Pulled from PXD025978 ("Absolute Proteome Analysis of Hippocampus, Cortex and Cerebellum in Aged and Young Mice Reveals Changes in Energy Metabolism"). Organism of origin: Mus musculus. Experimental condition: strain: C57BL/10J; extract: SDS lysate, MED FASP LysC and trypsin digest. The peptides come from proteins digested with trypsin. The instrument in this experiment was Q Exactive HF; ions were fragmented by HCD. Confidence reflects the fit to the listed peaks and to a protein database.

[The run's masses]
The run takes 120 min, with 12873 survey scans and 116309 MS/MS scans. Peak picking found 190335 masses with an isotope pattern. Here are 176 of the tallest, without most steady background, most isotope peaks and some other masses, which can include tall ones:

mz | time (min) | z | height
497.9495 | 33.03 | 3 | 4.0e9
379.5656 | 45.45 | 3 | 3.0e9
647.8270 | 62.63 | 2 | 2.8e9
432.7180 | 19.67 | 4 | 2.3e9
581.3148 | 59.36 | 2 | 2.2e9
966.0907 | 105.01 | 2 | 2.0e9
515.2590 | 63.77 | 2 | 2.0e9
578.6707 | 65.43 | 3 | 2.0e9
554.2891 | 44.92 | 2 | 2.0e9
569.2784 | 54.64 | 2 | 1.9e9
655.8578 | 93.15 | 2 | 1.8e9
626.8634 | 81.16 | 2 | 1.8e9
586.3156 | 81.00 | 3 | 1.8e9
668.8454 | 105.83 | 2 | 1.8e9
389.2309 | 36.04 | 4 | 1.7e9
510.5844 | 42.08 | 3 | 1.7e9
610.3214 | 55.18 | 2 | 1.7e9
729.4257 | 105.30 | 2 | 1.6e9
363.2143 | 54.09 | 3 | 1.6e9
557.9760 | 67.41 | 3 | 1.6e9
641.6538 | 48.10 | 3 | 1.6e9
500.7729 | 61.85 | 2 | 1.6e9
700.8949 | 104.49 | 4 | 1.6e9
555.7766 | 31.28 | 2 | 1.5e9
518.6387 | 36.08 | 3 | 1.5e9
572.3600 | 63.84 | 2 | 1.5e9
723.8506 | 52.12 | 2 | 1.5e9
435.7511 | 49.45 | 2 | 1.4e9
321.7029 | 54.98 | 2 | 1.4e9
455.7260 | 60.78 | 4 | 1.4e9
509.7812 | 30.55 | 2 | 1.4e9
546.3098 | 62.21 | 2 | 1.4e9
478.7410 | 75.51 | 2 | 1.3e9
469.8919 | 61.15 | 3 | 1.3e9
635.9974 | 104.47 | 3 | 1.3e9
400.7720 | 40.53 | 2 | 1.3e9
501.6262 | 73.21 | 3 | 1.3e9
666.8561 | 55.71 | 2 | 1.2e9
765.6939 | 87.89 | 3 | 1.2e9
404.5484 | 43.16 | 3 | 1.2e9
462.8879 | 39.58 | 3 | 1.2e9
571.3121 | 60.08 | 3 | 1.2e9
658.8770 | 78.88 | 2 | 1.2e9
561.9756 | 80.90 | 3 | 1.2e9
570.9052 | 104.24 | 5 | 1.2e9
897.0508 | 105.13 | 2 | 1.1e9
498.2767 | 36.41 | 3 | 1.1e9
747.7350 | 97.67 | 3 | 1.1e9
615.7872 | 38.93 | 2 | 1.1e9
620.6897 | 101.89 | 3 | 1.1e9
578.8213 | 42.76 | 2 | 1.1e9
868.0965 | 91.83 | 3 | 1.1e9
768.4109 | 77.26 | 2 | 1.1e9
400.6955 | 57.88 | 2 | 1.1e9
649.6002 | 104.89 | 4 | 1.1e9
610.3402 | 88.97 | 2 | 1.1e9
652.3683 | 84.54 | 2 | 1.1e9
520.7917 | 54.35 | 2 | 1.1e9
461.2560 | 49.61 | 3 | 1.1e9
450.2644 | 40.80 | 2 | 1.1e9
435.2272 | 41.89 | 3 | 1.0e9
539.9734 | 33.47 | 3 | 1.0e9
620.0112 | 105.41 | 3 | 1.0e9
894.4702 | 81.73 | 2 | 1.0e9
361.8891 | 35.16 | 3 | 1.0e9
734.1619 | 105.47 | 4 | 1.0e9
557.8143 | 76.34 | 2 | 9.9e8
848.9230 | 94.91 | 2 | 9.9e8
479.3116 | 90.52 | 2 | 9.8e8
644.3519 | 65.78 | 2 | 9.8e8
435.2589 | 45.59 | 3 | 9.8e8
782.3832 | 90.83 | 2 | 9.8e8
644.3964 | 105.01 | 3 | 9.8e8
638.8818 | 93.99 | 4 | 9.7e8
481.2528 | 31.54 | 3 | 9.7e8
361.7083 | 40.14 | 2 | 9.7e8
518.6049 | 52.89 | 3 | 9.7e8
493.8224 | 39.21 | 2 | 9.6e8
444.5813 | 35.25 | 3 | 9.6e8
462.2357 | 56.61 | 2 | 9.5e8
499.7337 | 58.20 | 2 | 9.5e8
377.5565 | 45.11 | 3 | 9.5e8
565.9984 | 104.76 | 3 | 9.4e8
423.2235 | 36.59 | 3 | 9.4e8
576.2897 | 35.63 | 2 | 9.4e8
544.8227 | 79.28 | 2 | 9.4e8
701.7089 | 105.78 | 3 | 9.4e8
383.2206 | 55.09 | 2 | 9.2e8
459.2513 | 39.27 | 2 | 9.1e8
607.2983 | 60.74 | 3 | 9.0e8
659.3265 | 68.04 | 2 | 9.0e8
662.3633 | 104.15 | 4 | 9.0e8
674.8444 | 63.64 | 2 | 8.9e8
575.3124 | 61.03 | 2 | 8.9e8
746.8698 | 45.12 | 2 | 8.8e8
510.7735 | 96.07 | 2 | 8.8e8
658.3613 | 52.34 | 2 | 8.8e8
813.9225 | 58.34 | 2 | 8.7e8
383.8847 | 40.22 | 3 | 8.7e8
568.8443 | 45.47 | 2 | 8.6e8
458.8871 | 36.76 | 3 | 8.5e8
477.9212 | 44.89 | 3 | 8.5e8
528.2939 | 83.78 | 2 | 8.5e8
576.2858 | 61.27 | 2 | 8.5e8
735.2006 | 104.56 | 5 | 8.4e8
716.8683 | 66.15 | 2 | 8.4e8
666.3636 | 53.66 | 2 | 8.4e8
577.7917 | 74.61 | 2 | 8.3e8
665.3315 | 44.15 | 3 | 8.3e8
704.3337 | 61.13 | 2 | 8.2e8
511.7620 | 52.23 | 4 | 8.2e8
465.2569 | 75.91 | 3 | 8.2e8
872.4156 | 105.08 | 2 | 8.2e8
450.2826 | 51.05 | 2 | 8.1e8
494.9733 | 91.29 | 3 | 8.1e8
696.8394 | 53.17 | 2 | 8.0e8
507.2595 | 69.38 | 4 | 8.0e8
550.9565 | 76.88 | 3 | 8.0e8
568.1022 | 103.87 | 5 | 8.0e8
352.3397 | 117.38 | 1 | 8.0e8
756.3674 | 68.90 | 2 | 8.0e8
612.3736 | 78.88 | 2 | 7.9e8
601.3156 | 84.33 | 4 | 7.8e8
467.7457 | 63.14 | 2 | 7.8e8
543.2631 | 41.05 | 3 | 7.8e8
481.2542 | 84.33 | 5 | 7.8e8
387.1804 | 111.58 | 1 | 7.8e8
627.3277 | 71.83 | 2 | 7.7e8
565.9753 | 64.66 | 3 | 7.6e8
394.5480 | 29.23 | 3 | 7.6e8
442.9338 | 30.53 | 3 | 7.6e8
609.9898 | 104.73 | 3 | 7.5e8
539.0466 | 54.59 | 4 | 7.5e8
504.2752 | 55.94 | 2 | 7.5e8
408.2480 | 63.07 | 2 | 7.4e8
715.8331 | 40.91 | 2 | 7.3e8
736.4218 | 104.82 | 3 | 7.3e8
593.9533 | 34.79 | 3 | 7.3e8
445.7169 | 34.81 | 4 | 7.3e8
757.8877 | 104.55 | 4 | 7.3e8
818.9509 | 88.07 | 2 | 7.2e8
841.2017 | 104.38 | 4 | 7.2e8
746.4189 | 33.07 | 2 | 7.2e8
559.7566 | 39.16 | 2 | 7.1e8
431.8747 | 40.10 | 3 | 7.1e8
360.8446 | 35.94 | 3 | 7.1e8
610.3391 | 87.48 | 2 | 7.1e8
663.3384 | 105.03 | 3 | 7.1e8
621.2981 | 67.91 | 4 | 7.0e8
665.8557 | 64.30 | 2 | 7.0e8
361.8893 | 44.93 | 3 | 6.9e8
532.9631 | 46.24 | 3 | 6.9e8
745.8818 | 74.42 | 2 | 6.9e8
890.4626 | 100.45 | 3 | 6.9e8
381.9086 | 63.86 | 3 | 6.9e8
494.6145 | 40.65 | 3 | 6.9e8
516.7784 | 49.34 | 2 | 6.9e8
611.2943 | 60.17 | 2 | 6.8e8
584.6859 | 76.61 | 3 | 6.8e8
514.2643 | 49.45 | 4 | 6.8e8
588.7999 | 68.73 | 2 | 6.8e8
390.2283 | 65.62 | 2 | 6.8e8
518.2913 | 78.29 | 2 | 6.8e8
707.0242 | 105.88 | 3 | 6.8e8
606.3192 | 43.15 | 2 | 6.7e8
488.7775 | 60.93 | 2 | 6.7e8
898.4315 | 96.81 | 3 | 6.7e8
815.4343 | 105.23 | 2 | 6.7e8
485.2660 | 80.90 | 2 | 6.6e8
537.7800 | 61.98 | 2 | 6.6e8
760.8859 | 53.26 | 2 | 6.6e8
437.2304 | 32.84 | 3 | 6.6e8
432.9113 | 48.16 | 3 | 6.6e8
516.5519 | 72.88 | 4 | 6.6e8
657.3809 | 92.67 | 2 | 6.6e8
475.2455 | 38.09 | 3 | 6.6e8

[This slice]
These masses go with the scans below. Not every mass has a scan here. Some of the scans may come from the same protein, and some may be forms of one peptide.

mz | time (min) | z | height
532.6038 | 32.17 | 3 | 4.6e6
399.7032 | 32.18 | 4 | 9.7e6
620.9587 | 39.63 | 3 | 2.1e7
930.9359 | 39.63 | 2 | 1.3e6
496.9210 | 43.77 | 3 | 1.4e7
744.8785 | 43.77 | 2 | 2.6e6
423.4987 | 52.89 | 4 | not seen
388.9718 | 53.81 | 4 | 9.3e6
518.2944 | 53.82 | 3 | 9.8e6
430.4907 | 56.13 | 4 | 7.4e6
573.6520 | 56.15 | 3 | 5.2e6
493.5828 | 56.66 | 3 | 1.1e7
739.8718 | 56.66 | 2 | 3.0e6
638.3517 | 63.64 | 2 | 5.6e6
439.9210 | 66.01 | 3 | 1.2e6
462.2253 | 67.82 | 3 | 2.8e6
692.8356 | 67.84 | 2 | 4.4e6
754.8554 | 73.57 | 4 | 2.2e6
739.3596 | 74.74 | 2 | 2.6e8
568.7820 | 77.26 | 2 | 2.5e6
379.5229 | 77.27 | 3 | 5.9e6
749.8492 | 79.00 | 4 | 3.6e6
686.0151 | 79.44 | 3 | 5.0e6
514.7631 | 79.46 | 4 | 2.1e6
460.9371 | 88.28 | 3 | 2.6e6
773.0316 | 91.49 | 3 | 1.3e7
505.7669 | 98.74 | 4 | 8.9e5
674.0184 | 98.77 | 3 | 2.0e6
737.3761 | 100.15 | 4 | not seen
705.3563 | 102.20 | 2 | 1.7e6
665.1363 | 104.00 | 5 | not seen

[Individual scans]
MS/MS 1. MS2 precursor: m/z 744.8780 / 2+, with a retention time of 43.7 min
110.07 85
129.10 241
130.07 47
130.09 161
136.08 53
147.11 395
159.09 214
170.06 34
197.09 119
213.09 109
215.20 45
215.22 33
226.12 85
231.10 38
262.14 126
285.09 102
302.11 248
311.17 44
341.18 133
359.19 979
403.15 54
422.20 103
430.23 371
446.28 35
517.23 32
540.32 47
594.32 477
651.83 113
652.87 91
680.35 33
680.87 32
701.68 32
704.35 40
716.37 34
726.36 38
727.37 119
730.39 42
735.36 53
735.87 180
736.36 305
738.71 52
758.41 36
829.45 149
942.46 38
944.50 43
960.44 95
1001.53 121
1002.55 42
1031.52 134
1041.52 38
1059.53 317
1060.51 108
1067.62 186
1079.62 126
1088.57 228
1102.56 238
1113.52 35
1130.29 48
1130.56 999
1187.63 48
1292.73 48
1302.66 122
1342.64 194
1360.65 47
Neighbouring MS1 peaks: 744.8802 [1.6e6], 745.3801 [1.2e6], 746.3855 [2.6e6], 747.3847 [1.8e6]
Top candidate: WDVSGSRATVAPDK
Confidence: 0.99
Lower-ranked matches: none
Source protein: a variant or close relative of Bifunctional glutamate/proline--tRNA ligase (Eprs1, Q8CGC7)
Ion assignments: 129.10 [y1-H2O] | 130.09 [y1-NH3] | 147.11 [y1] | 159.09 [imm W] | 213.09 [internal-PD] | 262.14 [y2] | 302.11 [b2] | 341.18 [y3-H2O] | 359.19 [y3] | 430.23 [y4] | 594.32 [y12++] | 651.83 [y13++] | 735.87 [prec-H2O++] | 736.36 [prec-NH3++] | 960.44 [b9] | 1001.53 [y10] | 1031.52 [a10] | 1041.52 [b10-H2O] | 1059.53 [b10] | 1088.57 [y11] | 1102.56 [a11] | 1113.52 [b11-NH3] | 1130.56 [b11] | 1187.63 [y12] | 1302.66 [y13] | 1342.64 [b13]

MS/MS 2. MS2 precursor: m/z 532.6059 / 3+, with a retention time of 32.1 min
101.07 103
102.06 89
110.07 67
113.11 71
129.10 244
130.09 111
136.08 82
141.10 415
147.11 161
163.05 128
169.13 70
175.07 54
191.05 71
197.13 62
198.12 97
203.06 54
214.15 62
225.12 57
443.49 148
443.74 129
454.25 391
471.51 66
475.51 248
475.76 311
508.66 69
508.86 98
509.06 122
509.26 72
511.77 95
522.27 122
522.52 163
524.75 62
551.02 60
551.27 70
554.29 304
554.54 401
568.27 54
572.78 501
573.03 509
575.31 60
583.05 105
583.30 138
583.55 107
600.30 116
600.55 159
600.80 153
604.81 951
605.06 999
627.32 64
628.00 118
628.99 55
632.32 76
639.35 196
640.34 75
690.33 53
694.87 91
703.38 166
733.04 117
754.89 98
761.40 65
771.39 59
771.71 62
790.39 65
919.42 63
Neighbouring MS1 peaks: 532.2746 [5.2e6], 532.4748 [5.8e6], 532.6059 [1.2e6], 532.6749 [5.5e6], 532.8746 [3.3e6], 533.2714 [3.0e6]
Top candidate: SCQFVAVRRDTGEK
Confidence: 0.90
Lower-ranked matches: none
Source protein: Bifunctional glutamate/proline--tRNA ligase (Eprs1, Q8CGC7)
Ion assignments: 101.07 [imm Q] | 102.06 [imm E] | 129.10 [y1-H2O] | 130.09 [y1-NH3] | 147.11 [y1] | 163.05 [a2] | 191.05 [b2] | 572.78 [b10-H2O++] | 632.32 [b11++] | 639.35 [y11++] | 694.87 [y12-NH3++] | 703.38 [y12++] | 754.89 [y13++]

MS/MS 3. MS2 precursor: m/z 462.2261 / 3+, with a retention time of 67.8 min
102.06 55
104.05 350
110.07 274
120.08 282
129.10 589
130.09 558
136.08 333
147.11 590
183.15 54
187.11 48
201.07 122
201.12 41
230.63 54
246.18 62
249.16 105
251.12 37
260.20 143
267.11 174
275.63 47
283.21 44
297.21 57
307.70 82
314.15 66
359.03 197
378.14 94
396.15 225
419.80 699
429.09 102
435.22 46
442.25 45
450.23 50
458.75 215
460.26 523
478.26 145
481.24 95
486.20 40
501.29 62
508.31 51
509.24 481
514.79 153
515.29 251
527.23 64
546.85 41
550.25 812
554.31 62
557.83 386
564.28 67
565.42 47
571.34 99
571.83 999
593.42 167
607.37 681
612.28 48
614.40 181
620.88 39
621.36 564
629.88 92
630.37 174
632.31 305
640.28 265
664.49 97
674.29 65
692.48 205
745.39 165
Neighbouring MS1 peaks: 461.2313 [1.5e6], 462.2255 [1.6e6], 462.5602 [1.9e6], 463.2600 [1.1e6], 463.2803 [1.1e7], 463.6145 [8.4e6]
Top candidate: HEELMLGDPCLK
Confidence: 0.99
Lower-ranked matches: none
Source protein: Bifunctional glutamate/proline--tRNA ligase (Eprs1, Q8CGC7)
Ion assignments: 102.06 [imm E] | 104.05 [imm M] | 110.07 [imm H] | 129.10 [y1-H2O] | 130.09 [y1-NH3] | 147.11 [y1] | 230.63 [y4++] | 260.20 [y2] | 267.11 [b2] | 314.15 [internal-PCL] | 378.14 [b3-H2O] | 396.15 [b3] | 442.25 [y4-H2O] | 460.26 [y4] | 481.24 [a4] | 509.24 [b4] | 612.28 [a5] | 632.31 [y6] | 640.28 [b5] | 745.39 [y7]

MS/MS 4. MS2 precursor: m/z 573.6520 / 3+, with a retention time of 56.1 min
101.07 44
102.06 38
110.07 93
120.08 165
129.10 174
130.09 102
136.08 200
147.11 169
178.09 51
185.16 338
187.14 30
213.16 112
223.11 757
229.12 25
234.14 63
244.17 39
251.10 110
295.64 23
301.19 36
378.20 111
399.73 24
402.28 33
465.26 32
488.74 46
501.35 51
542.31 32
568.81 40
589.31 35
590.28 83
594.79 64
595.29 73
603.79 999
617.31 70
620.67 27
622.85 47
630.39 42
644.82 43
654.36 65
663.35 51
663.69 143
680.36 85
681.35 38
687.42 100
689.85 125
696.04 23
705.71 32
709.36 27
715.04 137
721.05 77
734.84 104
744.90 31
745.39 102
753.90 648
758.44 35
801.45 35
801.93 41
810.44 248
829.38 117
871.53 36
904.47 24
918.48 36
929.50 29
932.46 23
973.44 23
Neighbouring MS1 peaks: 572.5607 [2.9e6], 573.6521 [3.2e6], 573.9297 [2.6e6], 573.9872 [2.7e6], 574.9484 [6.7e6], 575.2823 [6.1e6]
Top candidate: VLFDRVACQGEVVRK
Confidence: 0.99
Lower-ranked matches: none
Source protein: Bifunctional glutamate/proline--tRNA ligase (Eprs1, Q8CGC7)
Ion assignments: 101.07 [imm Q] | 102.06 [imm E] | 120.08 [imm F] | 129.10 [y1-H2O] | 130.09 [y1-NH3] | 147.11 [y1] | 185.16 [a2] | 213.16 [b2] | 399.73 [y7-NH3++] | 402.28 [y3] | 501.35 [y4] | 622.85 [y11++] | 630.39 [y5] | 680.36 [y12++] | 687.42 [y6] | 744.90 [y13-H2O++] | 745.39 [y13-NH3++] | 753.90 [y13++] | 801.93 [y14-NH3++] | 810.44 [y14++] | 904.47 [b8] | 918.48 [y8]

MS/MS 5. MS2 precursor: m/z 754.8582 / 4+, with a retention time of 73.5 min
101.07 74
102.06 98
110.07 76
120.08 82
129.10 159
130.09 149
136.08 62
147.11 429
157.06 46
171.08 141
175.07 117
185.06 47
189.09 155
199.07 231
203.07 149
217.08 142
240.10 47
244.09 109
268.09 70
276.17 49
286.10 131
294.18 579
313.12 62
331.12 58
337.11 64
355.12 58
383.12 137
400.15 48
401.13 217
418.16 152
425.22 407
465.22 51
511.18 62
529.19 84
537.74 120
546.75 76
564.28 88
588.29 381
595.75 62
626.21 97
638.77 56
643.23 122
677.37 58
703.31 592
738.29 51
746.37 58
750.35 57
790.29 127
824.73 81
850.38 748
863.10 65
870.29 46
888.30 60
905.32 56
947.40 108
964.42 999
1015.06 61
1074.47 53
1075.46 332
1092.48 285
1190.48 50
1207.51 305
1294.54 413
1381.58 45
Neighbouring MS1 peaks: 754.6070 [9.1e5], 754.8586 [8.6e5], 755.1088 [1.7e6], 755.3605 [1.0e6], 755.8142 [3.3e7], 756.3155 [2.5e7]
Top candidate: DSNNLCLHFNPRFNAHGDANTIVCNTK via the M+1 peak
Confidence: 0.55
Lower-ranked matches: none
Source protein: Galectin-1 (Lgals1, P16045), if the peptide is right
Ion assignments: 110.07 [imm H] | 120.08 [imm F] | 129.10 [y1-H2O] | 130.09 [y1-NH3] | 147.11 [y1] | 175.07 [a2] | 185.06 [b2-H2O] | 203.07 [b2] | 465.22 [y4] | 564.28 [y5] | 677.37 [y6] | 750.35 [prec-NH3++++] | 824.73 [y22+++]

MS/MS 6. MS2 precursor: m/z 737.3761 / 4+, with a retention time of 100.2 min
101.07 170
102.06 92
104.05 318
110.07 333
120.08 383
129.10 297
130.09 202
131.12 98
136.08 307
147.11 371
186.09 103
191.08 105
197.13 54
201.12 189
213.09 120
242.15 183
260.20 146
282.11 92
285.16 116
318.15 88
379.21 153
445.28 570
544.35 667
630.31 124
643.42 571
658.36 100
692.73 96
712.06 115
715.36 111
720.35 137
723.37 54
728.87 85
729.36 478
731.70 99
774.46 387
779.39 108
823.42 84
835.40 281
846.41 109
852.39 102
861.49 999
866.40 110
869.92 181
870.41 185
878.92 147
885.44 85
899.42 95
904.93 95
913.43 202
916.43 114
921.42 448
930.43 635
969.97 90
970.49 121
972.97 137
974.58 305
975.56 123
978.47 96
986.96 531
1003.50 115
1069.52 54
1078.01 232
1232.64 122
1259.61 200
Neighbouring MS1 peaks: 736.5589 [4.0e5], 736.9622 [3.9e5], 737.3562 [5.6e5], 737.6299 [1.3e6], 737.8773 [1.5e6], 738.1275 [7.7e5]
Top candidate: IQHSITAQDHQPTPDSCIISMVVGQLK
Confidence: 0.99
Lower-ranked matches: none
Source protein: Nuclear transport factor 2 (Nutf2, P61971)
Ion assignments: 101.07 [imm Q] | 104.05 [imm M] | 110.07 [imm H] | 129.10 [y1-H2O] | 130.09 [y1-NH3] | 147.11 [y1] | 186.09 [internal-GQ] | 201.12 [internal-SI] | 213.09 [internal-PD] | 242.15 [b2] | 260.20 [y2] | 285.16 [internal-VGQ] | 318.15 [internal-SMV] | 379.21 [b3] | 445.28 [y4] | 544.35 [y5] | 630.31 [b11++] | 643.42 [y6] | 720.35 [b13-H2O++] | 729.36 [b13++] | 774.46 [y7] | 835.40 [b15++] | 861.49 [y8] | 870.41 [b16-NH3++] | 878.92 [b16++] | 921.42 [b17-H2O++] | 930.43 [b17++] | 974.58 [y9] | 986.96 [b18++] | 1078.01 [b20-H2O++] | 1259.61 [b11]

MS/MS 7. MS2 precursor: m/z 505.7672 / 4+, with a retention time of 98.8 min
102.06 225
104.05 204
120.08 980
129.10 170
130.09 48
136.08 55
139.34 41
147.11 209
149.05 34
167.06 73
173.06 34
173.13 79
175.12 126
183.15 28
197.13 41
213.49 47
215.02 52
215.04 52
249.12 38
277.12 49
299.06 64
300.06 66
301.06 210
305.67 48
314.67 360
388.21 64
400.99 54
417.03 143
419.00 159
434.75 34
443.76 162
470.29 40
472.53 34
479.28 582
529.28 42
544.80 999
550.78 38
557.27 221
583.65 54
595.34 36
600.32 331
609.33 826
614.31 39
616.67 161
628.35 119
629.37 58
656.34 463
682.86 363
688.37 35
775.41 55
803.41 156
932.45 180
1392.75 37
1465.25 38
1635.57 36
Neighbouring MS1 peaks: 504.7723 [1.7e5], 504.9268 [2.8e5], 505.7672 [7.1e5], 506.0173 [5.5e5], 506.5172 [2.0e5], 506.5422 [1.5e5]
Top candidate: DGVREVFEMATRAALQAR
Confidence: 0.99
Lower-ranked matches: none
Source protein: Transforming protein RhoA (Rhoa, Q9QUI0)
Ion assignments: 102.06 [imm E] | 104.05 [imm M] | 120.08 [imm F] | 173.06 [b2] | 175.12 [y1] | 434.75 [y8-H2O++] | 443.76 [y8++] | 479.28 [y9++] | 544.80 [y10++] | 557.27 [b5] | 583.65 [y15+++] | 600.32 [y11-H2O++] | 609.33 [y11++] | 616.67 [y16+++] | 629.37 [y6] | 656.34 [b6] | 682.86 [y12++] | 775.41 [a7] | 803.41 [b7] | 932.45 [b8]

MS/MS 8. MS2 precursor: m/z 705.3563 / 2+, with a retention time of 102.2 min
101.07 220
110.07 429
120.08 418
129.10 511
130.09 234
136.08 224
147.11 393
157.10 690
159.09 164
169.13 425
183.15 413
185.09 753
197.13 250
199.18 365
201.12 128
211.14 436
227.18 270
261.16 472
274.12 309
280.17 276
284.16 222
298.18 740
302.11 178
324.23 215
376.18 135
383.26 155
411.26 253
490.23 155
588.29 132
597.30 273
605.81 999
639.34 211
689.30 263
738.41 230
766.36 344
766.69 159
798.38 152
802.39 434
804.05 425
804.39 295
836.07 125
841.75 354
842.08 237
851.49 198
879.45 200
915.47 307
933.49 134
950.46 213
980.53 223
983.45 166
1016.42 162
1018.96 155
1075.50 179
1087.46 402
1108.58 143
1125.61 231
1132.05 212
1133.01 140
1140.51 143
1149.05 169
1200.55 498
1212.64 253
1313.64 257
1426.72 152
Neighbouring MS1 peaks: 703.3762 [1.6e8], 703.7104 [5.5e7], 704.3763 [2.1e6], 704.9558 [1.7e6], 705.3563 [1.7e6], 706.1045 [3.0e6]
Top candidate: DWQEIVSLYEK
Confidence: 0.90
Lower-ranked matches: none
Source protein: CDK5 regulatory subunit-associated protein 3 (Cdk5rap3, Q99LM2)
Ion assignments: 101.07 [imm Q] | 129.10 [y1-H2O] | 130.09 [y1-NH3] | 136.08 [imm Y] | 147.11 [y1] | 159.09 [imm W] | 274.12 [a2] | 302.11 [b2] | 639.34 [y5] | 738.41 [y6] | 851.49 [y7] | 980.53 [y8] | 1108.58 [y9]

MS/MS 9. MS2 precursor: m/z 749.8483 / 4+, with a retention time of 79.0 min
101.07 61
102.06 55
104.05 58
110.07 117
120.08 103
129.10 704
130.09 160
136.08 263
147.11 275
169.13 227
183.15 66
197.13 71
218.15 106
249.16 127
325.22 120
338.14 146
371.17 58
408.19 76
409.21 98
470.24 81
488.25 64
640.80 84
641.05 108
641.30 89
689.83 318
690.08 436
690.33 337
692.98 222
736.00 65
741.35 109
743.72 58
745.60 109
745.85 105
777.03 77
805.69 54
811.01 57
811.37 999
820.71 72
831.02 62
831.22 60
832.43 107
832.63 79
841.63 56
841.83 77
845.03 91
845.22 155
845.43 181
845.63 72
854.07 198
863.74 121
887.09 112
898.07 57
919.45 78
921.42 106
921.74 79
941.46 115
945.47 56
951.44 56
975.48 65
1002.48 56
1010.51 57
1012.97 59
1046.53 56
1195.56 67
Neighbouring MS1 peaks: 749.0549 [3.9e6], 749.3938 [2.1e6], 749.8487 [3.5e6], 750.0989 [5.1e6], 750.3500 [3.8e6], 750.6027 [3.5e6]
Top candidate: (pyro)-QEPVKPEEGRDMANRIGAFGYMECSAK
Confidence: 0.99
Lower-ranked matches: none
Source protein: Transforming protein RhoA (Rhoa, Q9QUI0)
Ion assignments: 101.07 [imm Q] | 102.06 [imm E] | 104.05 [imm M] | 120.08 [imm F] | 129.10 [y1-H2O] | 130.09 [y1-NH3] | 136.08 [imm Y] | 147.11 [y1] | 169.13 [internal-PV-CO] | 197.13 [internal-PV] | 218.15 [y2] | 325.22 [internal-PVK] | 338.14 [b3] | 408.19 [y4] | 689.83 [y25++++] | 690.08 [y25++++ 13C] | 690.33 [b12++] | 692.98 [y19+++] | 736.00 [y20+++] | 745.60 [prec-NH3++++] | 745.85 [prec-NH3++++ 13C] | 777.03 [b21+++] | 811.37 [y22+++] | 820.71 [b22+++] | 854.07 [y23+++] | 863.74 [b23+++] | 887.09 [y24+++] | 898.07 [b24+++] | 919.45 [y25+++]

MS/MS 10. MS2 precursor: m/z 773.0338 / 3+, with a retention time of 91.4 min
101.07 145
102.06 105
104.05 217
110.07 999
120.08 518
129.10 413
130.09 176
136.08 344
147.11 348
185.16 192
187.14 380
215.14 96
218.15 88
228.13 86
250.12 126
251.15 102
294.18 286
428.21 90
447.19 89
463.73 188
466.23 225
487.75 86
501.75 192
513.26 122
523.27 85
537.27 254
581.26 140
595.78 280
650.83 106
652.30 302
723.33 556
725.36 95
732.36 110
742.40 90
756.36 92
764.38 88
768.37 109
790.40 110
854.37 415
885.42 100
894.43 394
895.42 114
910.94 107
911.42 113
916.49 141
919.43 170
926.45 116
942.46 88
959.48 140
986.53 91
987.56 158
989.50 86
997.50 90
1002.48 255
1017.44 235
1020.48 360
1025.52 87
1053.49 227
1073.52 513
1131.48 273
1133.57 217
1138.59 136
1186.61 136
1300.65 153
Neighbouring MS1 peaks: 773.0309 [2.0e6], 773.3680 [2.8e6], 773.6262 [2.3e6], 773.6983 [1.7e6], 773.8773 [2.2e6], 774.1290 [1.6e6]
Top candidate: FPNRLNMEAINYMAADGDFK
Confidence: 0.99
Lower-ranked matches: none
Source protein: Galectin-1 (Lgals1, P16045)
Ion assignments: 102.06 [imm E] | 104.05 [imm M] | 120.08 [imm F] | 129.10 [y1-H2O] | 130.09 [y1-NH3] | 136.08 [imm Y] | 147.11 [y1] | 228.13 [internal-LN] | 294.18 [y2] | 428.21 [internal-EAIN] | 466.23 [y4] | 501.75 [b8++] | 537.27 [b9++] | 581.26 [y5] | 650.83 [b11++] | 652.30 [y6] | 723.33 [y7] | 732.36 [b12++] | 742.40 [b6] | 854.37 [y8] | 1002.48 [b8] | 1017.44 [y9] | 1073.52 [b9] | 1131.48 [y10] | 1186.61 [b10] | 1300.65 [b11]
Probably co-isolated: KM(ox)DEYVASLHLPSFDAHLTELTDDQAK/4 at m/z 773.38, with 218.15 [y2] | 790.40 [y7] | 1020.48 [y9] | 1053.49 [b9] | 1133.57 [y10]

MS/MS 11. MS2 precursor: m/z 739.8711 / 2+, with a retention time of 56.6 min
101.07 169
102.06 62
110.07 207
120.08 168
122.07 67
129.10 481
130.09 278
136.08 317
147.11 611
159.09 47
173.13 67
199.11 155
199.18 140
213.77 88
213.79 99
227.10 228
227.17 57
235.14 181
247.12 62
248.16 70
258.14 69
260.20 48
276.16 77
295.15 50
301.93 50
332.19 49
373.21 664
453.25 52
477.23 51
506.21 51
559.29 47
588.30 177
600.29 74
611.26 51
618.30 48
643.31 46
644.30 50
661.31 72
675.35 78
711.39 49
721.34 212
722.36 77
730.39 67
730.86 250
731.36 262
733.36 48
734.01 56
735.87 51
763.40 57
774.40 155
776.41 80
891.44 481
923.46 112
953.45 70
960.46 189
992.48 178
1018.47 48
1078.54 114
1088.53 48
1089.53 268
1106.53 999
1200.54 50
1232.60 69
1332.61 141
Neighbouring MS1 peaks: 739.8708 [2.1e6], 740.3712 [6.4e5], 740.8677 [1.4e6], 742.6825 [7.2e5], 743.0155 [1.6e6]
Top candidate: LIMRFDDTNPEK
Confidence: 0.99
Lower-ranked matches: none
Source protein: Bifunctional glutamate/proline--tRNA ligase (Eprs1, Q8CGC7)
Ion assignments: 102.06 [imm E] | 120.08 [imm F] | 129.10 [y1-H2O] | 130.09 [y1-NH3] | 147.11 [y1] | 199.11 [internal-PE-CO] | 199.18 [a2] | 227.10 [internal-PE] | 227.17 [b2] | 258.14 [y2-H2O] | 276.16 [y2] | 373.21 [y3] | 588.30 [y5] | 730.86 [prec-H2O++] | 731.36 [prec-NH3++] | 776.41 [b6] | 891.44 [b7] | 992.48 [b8] | 1088.53 [b9-H2O] | 1106.53 [b9] | 1332.61 [b11]

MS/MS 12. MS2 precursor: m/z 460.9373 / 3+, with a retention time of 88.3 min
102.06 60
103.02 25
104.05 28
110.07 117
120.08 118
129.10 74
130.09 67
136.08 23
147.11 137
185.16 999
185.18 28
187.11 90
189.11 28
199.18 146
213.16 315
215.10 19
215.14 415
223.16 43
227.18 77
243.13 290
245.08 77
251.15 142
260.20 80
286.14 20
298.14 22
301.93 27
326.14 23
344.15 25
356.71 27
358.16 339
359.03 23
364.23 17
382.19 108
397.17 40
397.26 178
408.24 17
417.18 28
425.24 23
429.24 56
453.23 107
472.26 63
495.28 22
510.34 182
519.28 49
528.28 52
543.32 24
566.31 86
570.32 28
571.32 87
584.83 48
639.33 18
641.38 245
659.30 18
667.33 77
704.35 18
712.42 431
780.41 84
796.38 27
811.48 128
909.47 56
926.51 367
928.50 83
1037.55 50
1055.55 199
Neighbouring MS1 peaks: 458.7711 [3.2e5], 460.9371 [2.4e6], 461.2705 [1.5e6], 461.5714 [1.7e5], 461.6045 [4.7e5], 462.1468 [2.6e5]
Top candidate: VILEDVAMLHIK
Confidence: 0.99
Lower-ranked matches: none
Source protein: Bifunctional glutamate/proline--tRNA ligase (Eprs1, Q8CGC7)
Ion assignments: 102.06 [imm E] | 104.05 [imm M] | 110.07 [imm H] | 129.10 [y1-H2O] | 130.09 [y1-NH3] | 147.11 [y1] | 185.16 [a2] | 187.11 [internal-DV-CO] | 199.18 [internal-IL-CO] | 213.16 [b2] | 215.10 [internal-DV] | 215.14 [internal-LE-CO] | 223.16 [internal-LH-CO] | 227.18 [internal-IL] | 243.13 [internal-LE] | 245.08 [internal-ED] | 251.15 [internal-LH] | 260.20 [y2] | 286.14 [internal-DVA] | 326.14 [internal-EDV-H2O] | 344.15 [internal-EDV] | 356.71 [y6++] | 358.16 [internal-LED] | 364.23 [internal-LHI] | 382.19 [internal-MLH] | 397.26 [y3] | 417.18 [internal-DVAM] | 453.23 [internal-AMLH] | 495.28 [internal-MLHI] | 510.34 [y4] | 519.28 [y9-H2O++] | 528.28 [y9++] | 570.32 [b5] | 584.83 [y10++] | 641.38 [y5] | 712.42 [y6] | 811.48 [y7] | 926.51 [y8] | 1037.55 [y9-H2O] | 1055.55 [y9]

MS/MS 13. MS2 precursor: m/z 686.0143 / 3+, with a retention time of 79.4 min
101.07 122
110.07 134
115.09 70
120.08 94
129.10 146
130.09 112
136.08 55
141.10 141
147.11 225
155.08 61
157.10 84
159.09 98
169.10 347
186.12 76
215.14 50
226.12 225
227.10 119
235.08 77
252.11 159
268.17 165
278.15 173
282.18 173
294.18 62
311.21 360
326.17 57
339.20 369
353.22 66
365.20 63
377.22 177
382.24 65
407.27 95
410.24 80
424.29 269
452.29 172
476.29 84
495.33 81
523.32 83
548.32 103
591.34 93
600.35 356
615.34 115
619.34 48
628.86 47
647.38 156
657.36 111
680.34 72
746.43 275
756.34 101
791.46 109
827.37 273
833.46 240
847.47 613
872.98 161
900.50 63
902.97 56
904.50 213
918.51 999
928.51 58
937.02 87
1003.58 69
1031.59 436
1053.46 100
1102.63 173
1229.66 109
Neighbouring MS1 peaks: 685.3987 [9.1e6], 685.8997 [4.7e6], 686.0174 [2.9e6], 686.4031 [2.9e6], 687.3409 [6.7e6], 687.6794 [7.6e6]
Top candidate: NHIEDFAPEVAWVTRSGK
Confidence: 0.99
Lower-ranked matches: none
Source protein: Bifunctional glutamate/proline--tRNA ligase (Eprs1, Q8CGC7)
Ion assignments: 110.07 [imm H] | 120.08 [imm F] | 129.10 [y1-H2O] | 130.09 [y1-NH3] | 147.11 [y1] | 159.09 [imm W] | 186.12 [y2-H2O] | 235.08 [b2-NH3] | 252.11 [b2] | 326.17 [internal-PEV] | 365.20 [b3] | 548.32 [y5] | 615.34 [y11++] | 647.38 [y6] | 680.34 [prec-NH3+++] | 756.34 [b6] | 827.37 [b7] | 833.46 [y7] | 902.97 [y16++] | 904.50 [y8] | 1003.58 [y9] | 1053.46 [b9] | 1229.66 [y11]
Probably co-isolated: LGPALATGNVVVMK/2 at m/z 685.40, with 268.17 [b3] | 278.15 [y2] | 339.20 [b4] | 377.22 [y3] | 452.29 [b5] | 476.29 [y4] | 523.32 [b6] | 746.43 [y7] | 847.47 [y8] | 918.51 [y9] | 1031.59 [y10] | 1102.63 [y11]

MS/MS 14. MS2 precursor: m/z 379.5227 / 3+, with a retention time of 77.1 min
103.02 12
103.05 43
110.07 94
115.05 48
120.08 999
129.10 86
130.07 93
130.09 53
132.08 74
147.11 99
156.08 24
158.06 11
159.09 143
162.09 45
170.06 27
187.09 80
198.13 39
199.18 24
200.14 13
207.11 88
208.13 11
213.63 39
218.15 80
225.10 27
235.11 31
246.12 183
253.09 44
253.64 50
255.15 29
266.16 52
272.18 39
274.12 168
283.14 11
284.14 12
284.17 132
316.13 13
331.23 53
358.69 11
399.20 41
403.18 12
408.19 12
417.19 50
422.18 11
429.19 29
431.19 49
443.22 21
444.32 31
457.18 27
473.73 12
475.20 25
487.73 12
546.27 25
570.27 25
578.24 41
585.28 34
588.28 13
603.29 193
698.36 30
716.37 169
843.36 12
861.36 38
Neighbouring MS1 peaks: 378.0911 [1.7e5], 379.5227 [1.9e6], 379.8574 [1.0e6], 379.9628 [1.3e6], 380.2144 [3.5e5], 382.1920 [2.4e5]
Top candidate: FSWLGFDHK
Confidence: 0.99
Lower-ranked matches: none
Source protein: Large neutral amino acids transporter small subunit 4 (Slc43a2, Q8CGA3)
Ion assignments: 110.07 [imm H] | 120.08 [imm F] | 129.10 [y1-H2O] | 130.09 [y1-NH3] | 147.11 [y1] | 159.09 [imm W] | 207.11 [a2] | 235.11 [b2] | 246.12 [internal-SW-CO] | 266.16 [y2-H2O] | 274.12 [internal-SW] | 284.17 [y2] | 358.69 [y6++] | 399.20 [y3] | 403.18 [b3-H2O] | 443.22 [y7-NH3++] | 457.18 [internal-GFDH] | 546.27 [y4] | 585.28 [y5-H2O] | 603.29 [y5] | 698.36 [y6-H2O] | 716.37 [y6]
Probably co-isolated: DHSHTPWIVIIAK/4 at m/z 379.96, with 218.15 [y2] | 253.09 [b2] | 331.23 [y3] | 444.32 [y4] | 578.24 [b5] | 861.36 [b7]

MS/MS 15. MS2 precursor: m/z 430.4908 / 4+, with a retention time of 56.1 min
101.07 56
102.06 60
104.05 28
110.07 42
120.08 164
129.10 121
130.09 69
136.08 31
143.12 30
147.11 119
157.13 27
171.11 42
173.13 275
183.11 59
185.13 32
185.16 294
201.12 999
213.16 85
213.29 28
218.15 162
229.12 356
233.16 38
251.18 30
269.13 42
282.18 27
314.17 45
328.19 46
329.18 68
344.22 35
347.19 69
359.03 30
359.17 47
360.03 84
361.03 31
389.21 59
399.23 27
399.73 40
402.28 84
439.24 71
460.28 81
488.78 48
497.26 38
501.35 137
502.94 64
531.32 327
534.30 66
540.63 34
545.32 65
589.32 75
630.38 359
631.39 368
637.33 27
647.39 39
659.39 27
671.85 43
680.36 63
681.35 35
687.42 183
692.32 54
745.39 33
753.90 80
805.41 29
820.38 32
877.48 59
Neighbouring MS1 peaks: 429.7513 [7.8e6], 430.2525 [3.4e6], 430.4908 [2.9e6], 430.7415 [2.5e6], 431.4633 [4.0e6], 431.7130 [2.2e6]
The same neutral mass as scan 4, in a different charge state and at about the same time. Shared peaks include scan 4's b2, y1, y3, y4, y6, y12++ and y13++.
Top candidate: VLFDRVACQGEVVRK
Confidence: 0.99
Lower-ranked matches: none
Source protein: Bifunctional glutamate/proline--tRNA ligase (Eprs1, Q8CGC7)
Ion assignments: 101.07 [imm Q] | 102.06 [imm E] | 120.08 [imm F] | 129.10 [y1-H2O] | 130.09 [y1-NH3] | 147.11 [y1] | 185.16 [a2] | 213.16 [b2] | 251.18 [y4++] | 344.22 [y6++] | 399.23 [y7-H2O++] | 399.73 [y7-NH3++] | 402.28 [y3] | 501.35 [y4] | 502.94 [y13+++] | 540.63 [y14+++] | 671.85 [y12-NH3++] | 680.36 [y12++] | 687.42 [y6] | 745.39 [y13-NH3++] | 753.90 [y13++]
Probably co-isolated: DLVAIEAK/2 at m/z 429.75, with 218.15 [y2] | 229.12 [b2] | 328.19 [b3] | 347.19 [y3] | 460.28 [y4] | 531.32 [y5] | 630.38 [y6]

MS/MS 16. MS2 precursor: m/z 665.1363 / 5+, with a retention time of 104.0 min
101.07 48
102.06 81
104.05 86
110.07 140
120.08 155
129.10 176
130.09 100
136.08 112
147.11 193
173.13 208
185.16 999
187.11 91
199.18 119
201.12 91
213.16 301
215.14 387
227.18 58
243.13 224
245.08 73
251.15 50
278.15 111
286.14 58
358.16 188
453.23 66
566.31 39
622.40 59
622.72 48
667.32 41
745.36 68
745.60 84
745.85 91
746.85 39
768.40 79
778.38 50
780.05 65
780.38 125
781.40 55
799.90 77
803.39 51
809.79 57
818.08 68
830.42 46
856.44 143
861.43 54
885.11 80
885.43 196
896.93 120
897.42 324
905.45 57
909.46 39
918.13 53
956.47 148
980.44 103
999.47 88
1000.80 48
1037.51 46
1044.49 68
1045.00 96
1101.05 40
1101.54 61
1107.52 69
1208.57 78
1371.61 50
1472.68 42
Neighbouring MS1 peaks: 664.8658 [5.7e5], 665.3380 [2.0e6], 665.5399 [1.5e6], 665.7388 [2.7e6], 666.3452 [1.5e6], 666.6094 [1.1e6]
Top candidate: VILEDVAMLHIKPDQFTYTSDHFETIMK
Confidence: 0.99
Lower-ranked matches: none
Source protein: Bifunctional glutamate/proline--tRNA ligase (Eprs1, Q8CGC7)
Ion assignments: 101.07 [imm Q] | 102.06 [imm E] | 104.05 [imm M] | 110.07 [imm H] | 120.08 [imm F] | 129.10 [y1-H2O] | 130.09 [y1-NH3] | 136.08 [imm Y] | 147.11 [y1] | 185.16 [a2] | 199.18 [internal-IL-CO] | 213.16 [b2] | 215.14 [internal-TI] | 227.18 [internal-IL] | 243.13 [internal-LE] | 245.08 [internal-ED] | 251.15 [internal-LH] | 278.15 [y2] | 358.16 [internal-LED] | 453.23 [y7++] | 768.40 [y6] | 780.05 [y19+++] | 780.38 [y19+++ 13C] | 861.43 [y21+++] | 885.11 [y22+++] | 905.45 [y7] | 918.13 [y23+++] | 956.47 [y24+++] | 980.44 [y16++] | 999.47 [y25+++] | 1044.49 [y17++] | 1045.00 [y17++ 13C] | 1101.05 [y18++] | 1107.52 [y9] | 1208.57 [y10] | 1371.61 [y11] | 1472.68 [y12]

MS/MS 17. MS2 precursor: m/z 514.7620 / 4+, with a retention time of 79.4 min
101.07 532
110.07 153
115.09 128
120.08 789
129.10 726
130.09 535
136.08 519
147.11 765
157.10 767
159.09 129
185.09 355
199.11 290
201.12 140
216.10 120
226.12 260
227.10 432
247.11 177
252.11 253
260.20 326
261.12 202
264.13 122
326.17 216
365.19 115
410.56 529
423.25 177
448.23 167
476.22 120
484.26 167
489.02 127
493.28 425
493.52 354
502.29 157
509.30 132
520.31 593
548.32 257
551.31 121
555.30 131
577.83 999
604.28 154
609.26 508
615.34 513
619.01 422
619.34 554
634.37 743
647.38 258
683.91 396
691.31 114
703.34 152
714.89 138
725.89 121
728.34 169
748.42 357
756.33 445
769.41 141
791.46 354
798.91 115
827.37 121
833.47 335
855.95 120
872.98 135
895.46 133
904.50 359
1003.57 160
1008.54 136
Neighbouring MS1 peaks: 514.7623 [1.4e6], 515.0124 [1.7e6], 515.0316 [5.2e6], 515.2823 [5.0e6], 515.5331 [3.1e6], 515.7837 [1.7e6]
The same neutral mass as scan 13, in a different charge state and at about the same time. Shared peaks include scan 13's b7, y1, y5, y6, y7, y8, y9 and y11++.
Top candidate: NHIEDFAPEVAWVTRSGK
Confidence: 0.99
Lower-ranked matches: none
Source protein: Bifunctional glutamate/proline--tRNA ligase (Eprs1, Q8CGC7)
Ion assignments: 110.07 [imm H] | 120.08 [imm F] | 129.10 [y1-H2O] | 130.09 [y1-NH3] | 147.11 [y1] | 159.09 [imm W] | 252.11 [b2] | 326.17 [internal-PEV] | 365.19 [b3] | 410.56 [y11+++] | 502.29 [y9++] | 548.32 [y5] | 609.26 [b5] | 615.34 [y11++] | 647.38 [y6] | 728.34 [a6] | 756.33 [b6] | 827.37 [b7] | 833.47 [y7] | 904.50 [y8] | 1003.57 [y9]

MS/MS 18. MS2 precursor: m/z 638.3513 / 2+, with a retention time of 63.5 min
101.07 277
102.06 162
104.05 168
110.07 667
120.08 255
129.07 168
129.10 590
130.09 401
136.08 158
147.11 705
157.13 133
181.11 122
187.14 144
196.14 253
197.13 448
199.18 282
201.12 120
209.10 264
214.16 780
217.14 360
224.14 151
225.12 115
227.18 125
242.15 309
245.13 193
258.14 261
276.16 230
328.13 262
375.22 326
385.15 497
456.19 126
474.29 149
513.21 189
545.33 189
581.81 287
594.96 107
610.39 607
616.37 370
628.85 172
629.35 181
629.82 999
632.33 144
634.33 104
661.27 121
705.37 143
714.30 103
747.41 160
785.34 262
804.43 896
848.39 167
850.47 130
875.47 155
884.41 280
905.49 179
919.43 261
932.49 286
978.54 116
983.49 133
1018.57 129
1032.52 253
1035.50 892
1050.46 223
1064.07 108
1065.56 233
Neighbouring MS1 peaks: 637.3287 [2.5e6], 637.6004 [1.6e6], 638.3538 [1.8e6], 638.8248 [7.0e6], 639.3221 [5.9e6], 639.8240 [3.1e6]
Top candidate: LPSGAYEGGALIK
Confidence: 0.80
Lower-ranked matches: none
Source protein: Chromodomain helicase DNA binding protein 3 (Chd3, B1AR17), if the peptide is right
Ion assignments: 102.06 [imm E] | 129.10 [y1-H2O] | 130.09 [y1-NH3] | 136.08 [imm Y] | 147.11 [y1] | 581.81 [y12++] | 629.35 [prec-H2O++] | 850.47 [y8] | 978.54 [y10] | 1065.56 [y11]

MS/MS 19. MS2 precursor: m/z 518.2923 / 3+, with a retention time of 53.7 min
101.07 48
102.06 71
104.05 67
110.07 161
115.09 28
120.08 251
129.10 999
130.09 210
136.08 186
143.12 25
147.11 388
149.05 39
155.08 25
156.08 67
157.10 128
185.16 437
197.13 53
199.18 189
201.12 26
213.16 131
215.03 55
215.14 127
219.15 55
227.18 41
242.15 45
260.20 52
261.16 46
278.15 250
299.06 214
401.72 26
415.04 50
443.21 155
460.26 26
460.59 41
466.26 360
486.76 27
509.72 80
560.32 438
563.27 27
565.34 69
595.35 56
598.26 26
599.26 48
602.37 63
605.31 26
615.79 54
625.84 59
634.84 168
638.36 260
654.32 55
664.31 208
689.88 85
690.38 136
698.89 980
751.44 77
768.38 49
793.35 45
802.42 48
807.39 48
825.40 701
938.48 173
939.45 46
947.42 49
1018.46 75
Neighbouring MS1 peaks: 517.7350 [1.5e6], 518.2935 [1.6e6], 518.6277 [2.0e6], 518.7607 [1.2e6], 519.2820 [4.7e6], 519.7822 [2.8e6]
Top candidate: GVPVRLEVGPRDMK
Confidence: 0.90
Lower-ranked matches: none
Source protein: Bifunctional glutamate/proline--tRNA ligase (Eprs1, Q8CGC7)
Ion assignments: 102.06 [imm E] | 104.05 [imm M] | 129.10 [a2] | 130.09 [y1-NH3] | 147.11 [y1] | 157.10 [b2] | 278.15 [y2] | 401.72 [y7++] | 466.26 [y12+++] | 595.35 [internal-PVRLE] | 638.36 [b12++] | 689.88 [y12-H2O++] | 690.38 [y12-NH3++] | 698.89 [y12++] | 751.44 [b7]

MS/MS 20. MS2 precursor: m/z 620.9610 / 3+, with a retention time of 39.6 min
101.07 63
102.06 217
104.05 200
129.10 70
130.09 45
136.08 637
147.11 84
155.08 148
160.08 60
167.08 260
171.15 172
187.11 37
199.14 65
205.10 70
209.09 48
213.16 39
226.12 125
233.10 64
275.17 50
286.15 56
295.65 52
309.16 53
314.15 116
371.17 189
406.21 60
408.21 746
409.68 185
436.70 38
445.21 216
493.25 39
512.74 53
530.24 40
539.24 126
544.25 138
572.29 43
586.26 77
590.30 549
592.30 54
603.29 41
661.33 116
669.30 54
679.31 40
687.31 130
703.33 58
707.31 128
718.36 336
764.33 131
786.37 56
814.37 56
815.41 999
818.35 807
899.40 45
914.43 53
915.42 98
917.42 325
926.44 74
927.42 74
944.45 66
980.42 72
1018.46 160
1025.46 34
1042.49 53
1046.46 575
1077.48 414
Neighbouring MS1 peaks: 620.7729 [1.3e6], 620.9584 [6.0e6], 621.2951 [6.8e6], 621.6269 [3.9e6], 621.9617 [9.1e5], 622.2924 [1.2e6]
Top candidate: MTARDQDVEPGAPSMGAK
Confidence: 0.99
Lower-ranked matches: none
Source protein: Bifunctional glutamate/proline--tRNA ligase (Eprs1, Q8CGC7)
Ion assignments: 101.07 [imm Q] | 102.06 [imm E] | 104.05 [imm M] | 129.10 [y1-H2O] | 130.09 [y1-NH3] | 147.11 [y1] | 155.08 [internal-PG] | 205.10 [a2] | 226.12 [internal-PGA] | 233.10 [b2] | 275.17 [y3] | 295.65 [y6++] | 406.21 [y4] | 408.21 [y9++] | 409.68 [b7++] | 493.25 [y5] | 572.29 [y6-H2O] | 590.30 [y6] | 661.33 [y7] | 703.33 [b6] | 718.36 [y8] | 815.41 [y9] | 818.35 [b7] | 899.40 [b8-H2O] | 917.42 [b8] | 926.44 [y10-H2O] | 927.42 [y10-NH3] | 944.45 [y10] | 1018.46 [a9] | 1046.46 [b9]

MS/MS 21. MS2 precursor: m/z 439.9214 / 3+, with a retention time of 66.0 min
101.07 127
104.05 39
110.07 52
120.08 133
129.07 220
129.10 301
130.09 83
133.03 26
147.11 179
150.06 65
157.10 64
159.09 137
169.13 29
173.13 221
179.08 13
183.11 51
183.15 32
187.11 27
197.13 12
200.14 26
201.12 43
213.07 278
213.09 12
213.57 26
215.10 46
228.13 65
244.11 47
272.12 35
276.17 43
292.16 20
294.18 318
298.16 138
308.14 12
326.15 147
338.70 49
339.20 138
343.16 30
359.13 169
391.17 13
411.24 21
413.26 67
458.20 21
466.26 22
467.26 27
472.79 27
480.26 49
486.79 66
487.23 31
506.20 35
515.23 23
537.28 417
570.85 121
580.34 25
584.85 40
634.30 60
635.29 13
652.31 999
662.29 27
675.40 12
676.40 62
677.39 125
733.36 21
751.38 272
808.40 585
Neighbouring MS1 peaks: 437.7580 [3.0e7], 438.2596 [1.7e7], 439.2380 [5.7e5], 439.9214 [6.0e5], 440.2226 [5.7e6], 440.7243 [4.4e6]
Top candidate: no reliable match
Several fragments fit a peptide of similar m/z: AGVDGWFK/2 at m/z 440.22, with 129.07 [b2] | 147.11 [y1] | 228.13 [b3] | 294.18 [y2] | 343.16 [b4] | 480.26 [y3] | 537.28 [y4] | 652.31 [y5] | 751.38 [y6] | 808.40 [y7]

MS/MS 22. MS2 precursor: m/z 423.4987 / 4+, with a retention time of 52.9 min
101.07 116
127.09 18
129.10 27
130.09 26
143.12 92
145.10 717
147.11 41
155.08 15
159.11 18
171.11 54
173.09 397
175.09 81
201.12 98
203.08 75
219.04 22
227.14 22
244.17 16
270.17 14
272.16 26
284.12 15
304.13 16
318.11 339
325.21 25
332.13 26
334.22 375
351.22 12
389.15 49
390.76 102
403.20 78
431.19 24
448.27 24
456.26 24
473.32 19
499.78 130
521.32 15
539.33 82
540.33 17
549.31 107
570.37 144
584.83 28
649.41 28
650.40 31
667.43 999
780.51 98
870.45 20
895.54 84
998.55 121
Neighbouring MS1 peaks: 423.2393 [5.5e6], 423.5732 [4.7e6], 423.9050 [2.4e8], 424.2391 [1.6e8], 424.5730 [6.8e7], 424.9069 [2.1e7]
Top candidate: no confident match
Several fragments fit a peptide of similar m/z: TAVCDIPPRGLK/3 at m/z 423.91, with 147.11 [y1] | 173.09 [b2] | 272.16 [b3] | 473.32 [y4] | 570.37 [y5] | 667.43 [y6] | 780.51 [y7] | 895.54 [y8] | 998.55 [y9]

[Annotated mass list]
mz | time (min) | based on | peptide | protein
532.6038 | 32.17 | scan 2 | SCQFVAVRRDTGEK | Eprs1
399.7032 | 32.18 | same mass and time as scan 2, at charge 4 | SCQFVAVRRDTGEK | Eprs1
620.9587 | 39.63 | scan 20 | MTARDQDVEPGAPSMGAK | Eprs1
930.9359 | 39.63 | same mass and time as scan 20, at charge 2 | MTARDQDVEPGAPSMGAK | Eprs1
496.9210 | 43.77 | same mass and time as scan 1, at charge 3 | WDVSGSRATVAPDK | a variant or close relative of Eprs1
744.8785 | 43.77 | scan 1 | WDVSGSRATVAPDK | a variant or close relative of Eprs1
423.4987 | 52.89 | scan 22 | not assigned | -
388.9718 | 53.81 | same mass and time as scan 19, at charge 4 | GVPVRLEVGPRDMK | Eprs1
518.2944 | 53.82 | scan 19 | GVPVRLEVGPRDMK | Eprs1
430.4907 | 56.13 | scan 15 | VLFDRVACQGEVVRK | Eprs1
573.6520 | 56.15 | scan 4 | VLFDRVACQGEVVRK | Eprs1
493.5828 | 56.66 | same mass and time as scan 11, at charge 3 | LIMRFDDTNPEK | Eprs1
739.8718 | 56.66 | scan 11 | LIMRFDDTNPEK | Eprs1
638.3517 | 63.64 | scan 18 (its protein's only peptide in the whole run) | LPSGAYEGGALIK (uncertain) | Chd3, if the peptide is right (rests on one peptide)
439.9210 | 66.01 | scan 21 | not assigned | -
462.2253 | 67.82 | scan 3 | HEELMLGDPCLK | Eprs1
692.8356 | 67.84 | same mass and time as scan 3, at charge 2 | HEELMLGDPCLK | Eprs1
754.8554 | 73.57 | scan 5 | DSNNLCLHFNPRFNAHGDANTIVCNTK via the M+1 peak (uncertain) | Lgals1, if the peptide is right
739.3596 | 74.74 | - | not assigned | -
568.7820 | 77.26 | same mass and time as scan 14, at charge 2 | FSWLGFDHK | Slc43a2
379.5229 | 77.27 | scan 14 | FSWLGFDHK | Slc43a2
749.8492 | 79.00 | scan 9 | (pyro)-QEPVKPEEGRDMANRIGAFGYMECSAK | Rhoa
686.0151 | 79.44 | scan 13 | NHIEDFAPEVAWVTRSGK | Eprs1
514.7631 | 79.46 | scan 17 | NHIEDFAPEVAWVTRSGK | Eprs1
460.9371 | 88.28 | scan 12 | VILEDVAMLHIK | Eprs1
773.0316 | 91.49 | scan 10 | FPNRLNMEAINYMAADGDFK | Lgals1
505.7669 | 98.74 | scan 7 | DGVREVFEMATRAALQAR | Rhoa
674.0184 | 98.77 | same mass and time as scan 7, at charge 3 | DGVREVFEMATRAALQAR | Rhoa
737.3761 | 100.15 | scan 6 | IQHSITAQDHQPTPDSCIISMVVGQLK | Nutf2
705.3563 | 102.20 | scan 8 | DWQEIVSLYEK | Cdk5rap3
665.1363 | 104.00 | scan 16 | VILEDVAMLHIKPDQFTYTSDHFETIMK | Eprs1

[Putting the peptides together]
- Scans 1, 2, 3, 4, 11, 12, 13, 15, 16, 17, 19 and 20: 10 peptides of Bifunctional glutamate/proline--tRNA ligase (Eprs1, Q8CGC7) or of its close relatives.
- Scans 7 and 9: 2 peptides of Transforming protein RhoA (Rhoa, Q9QUI0). These scans cover residues 136-162 and 165-182 of its 193 residues.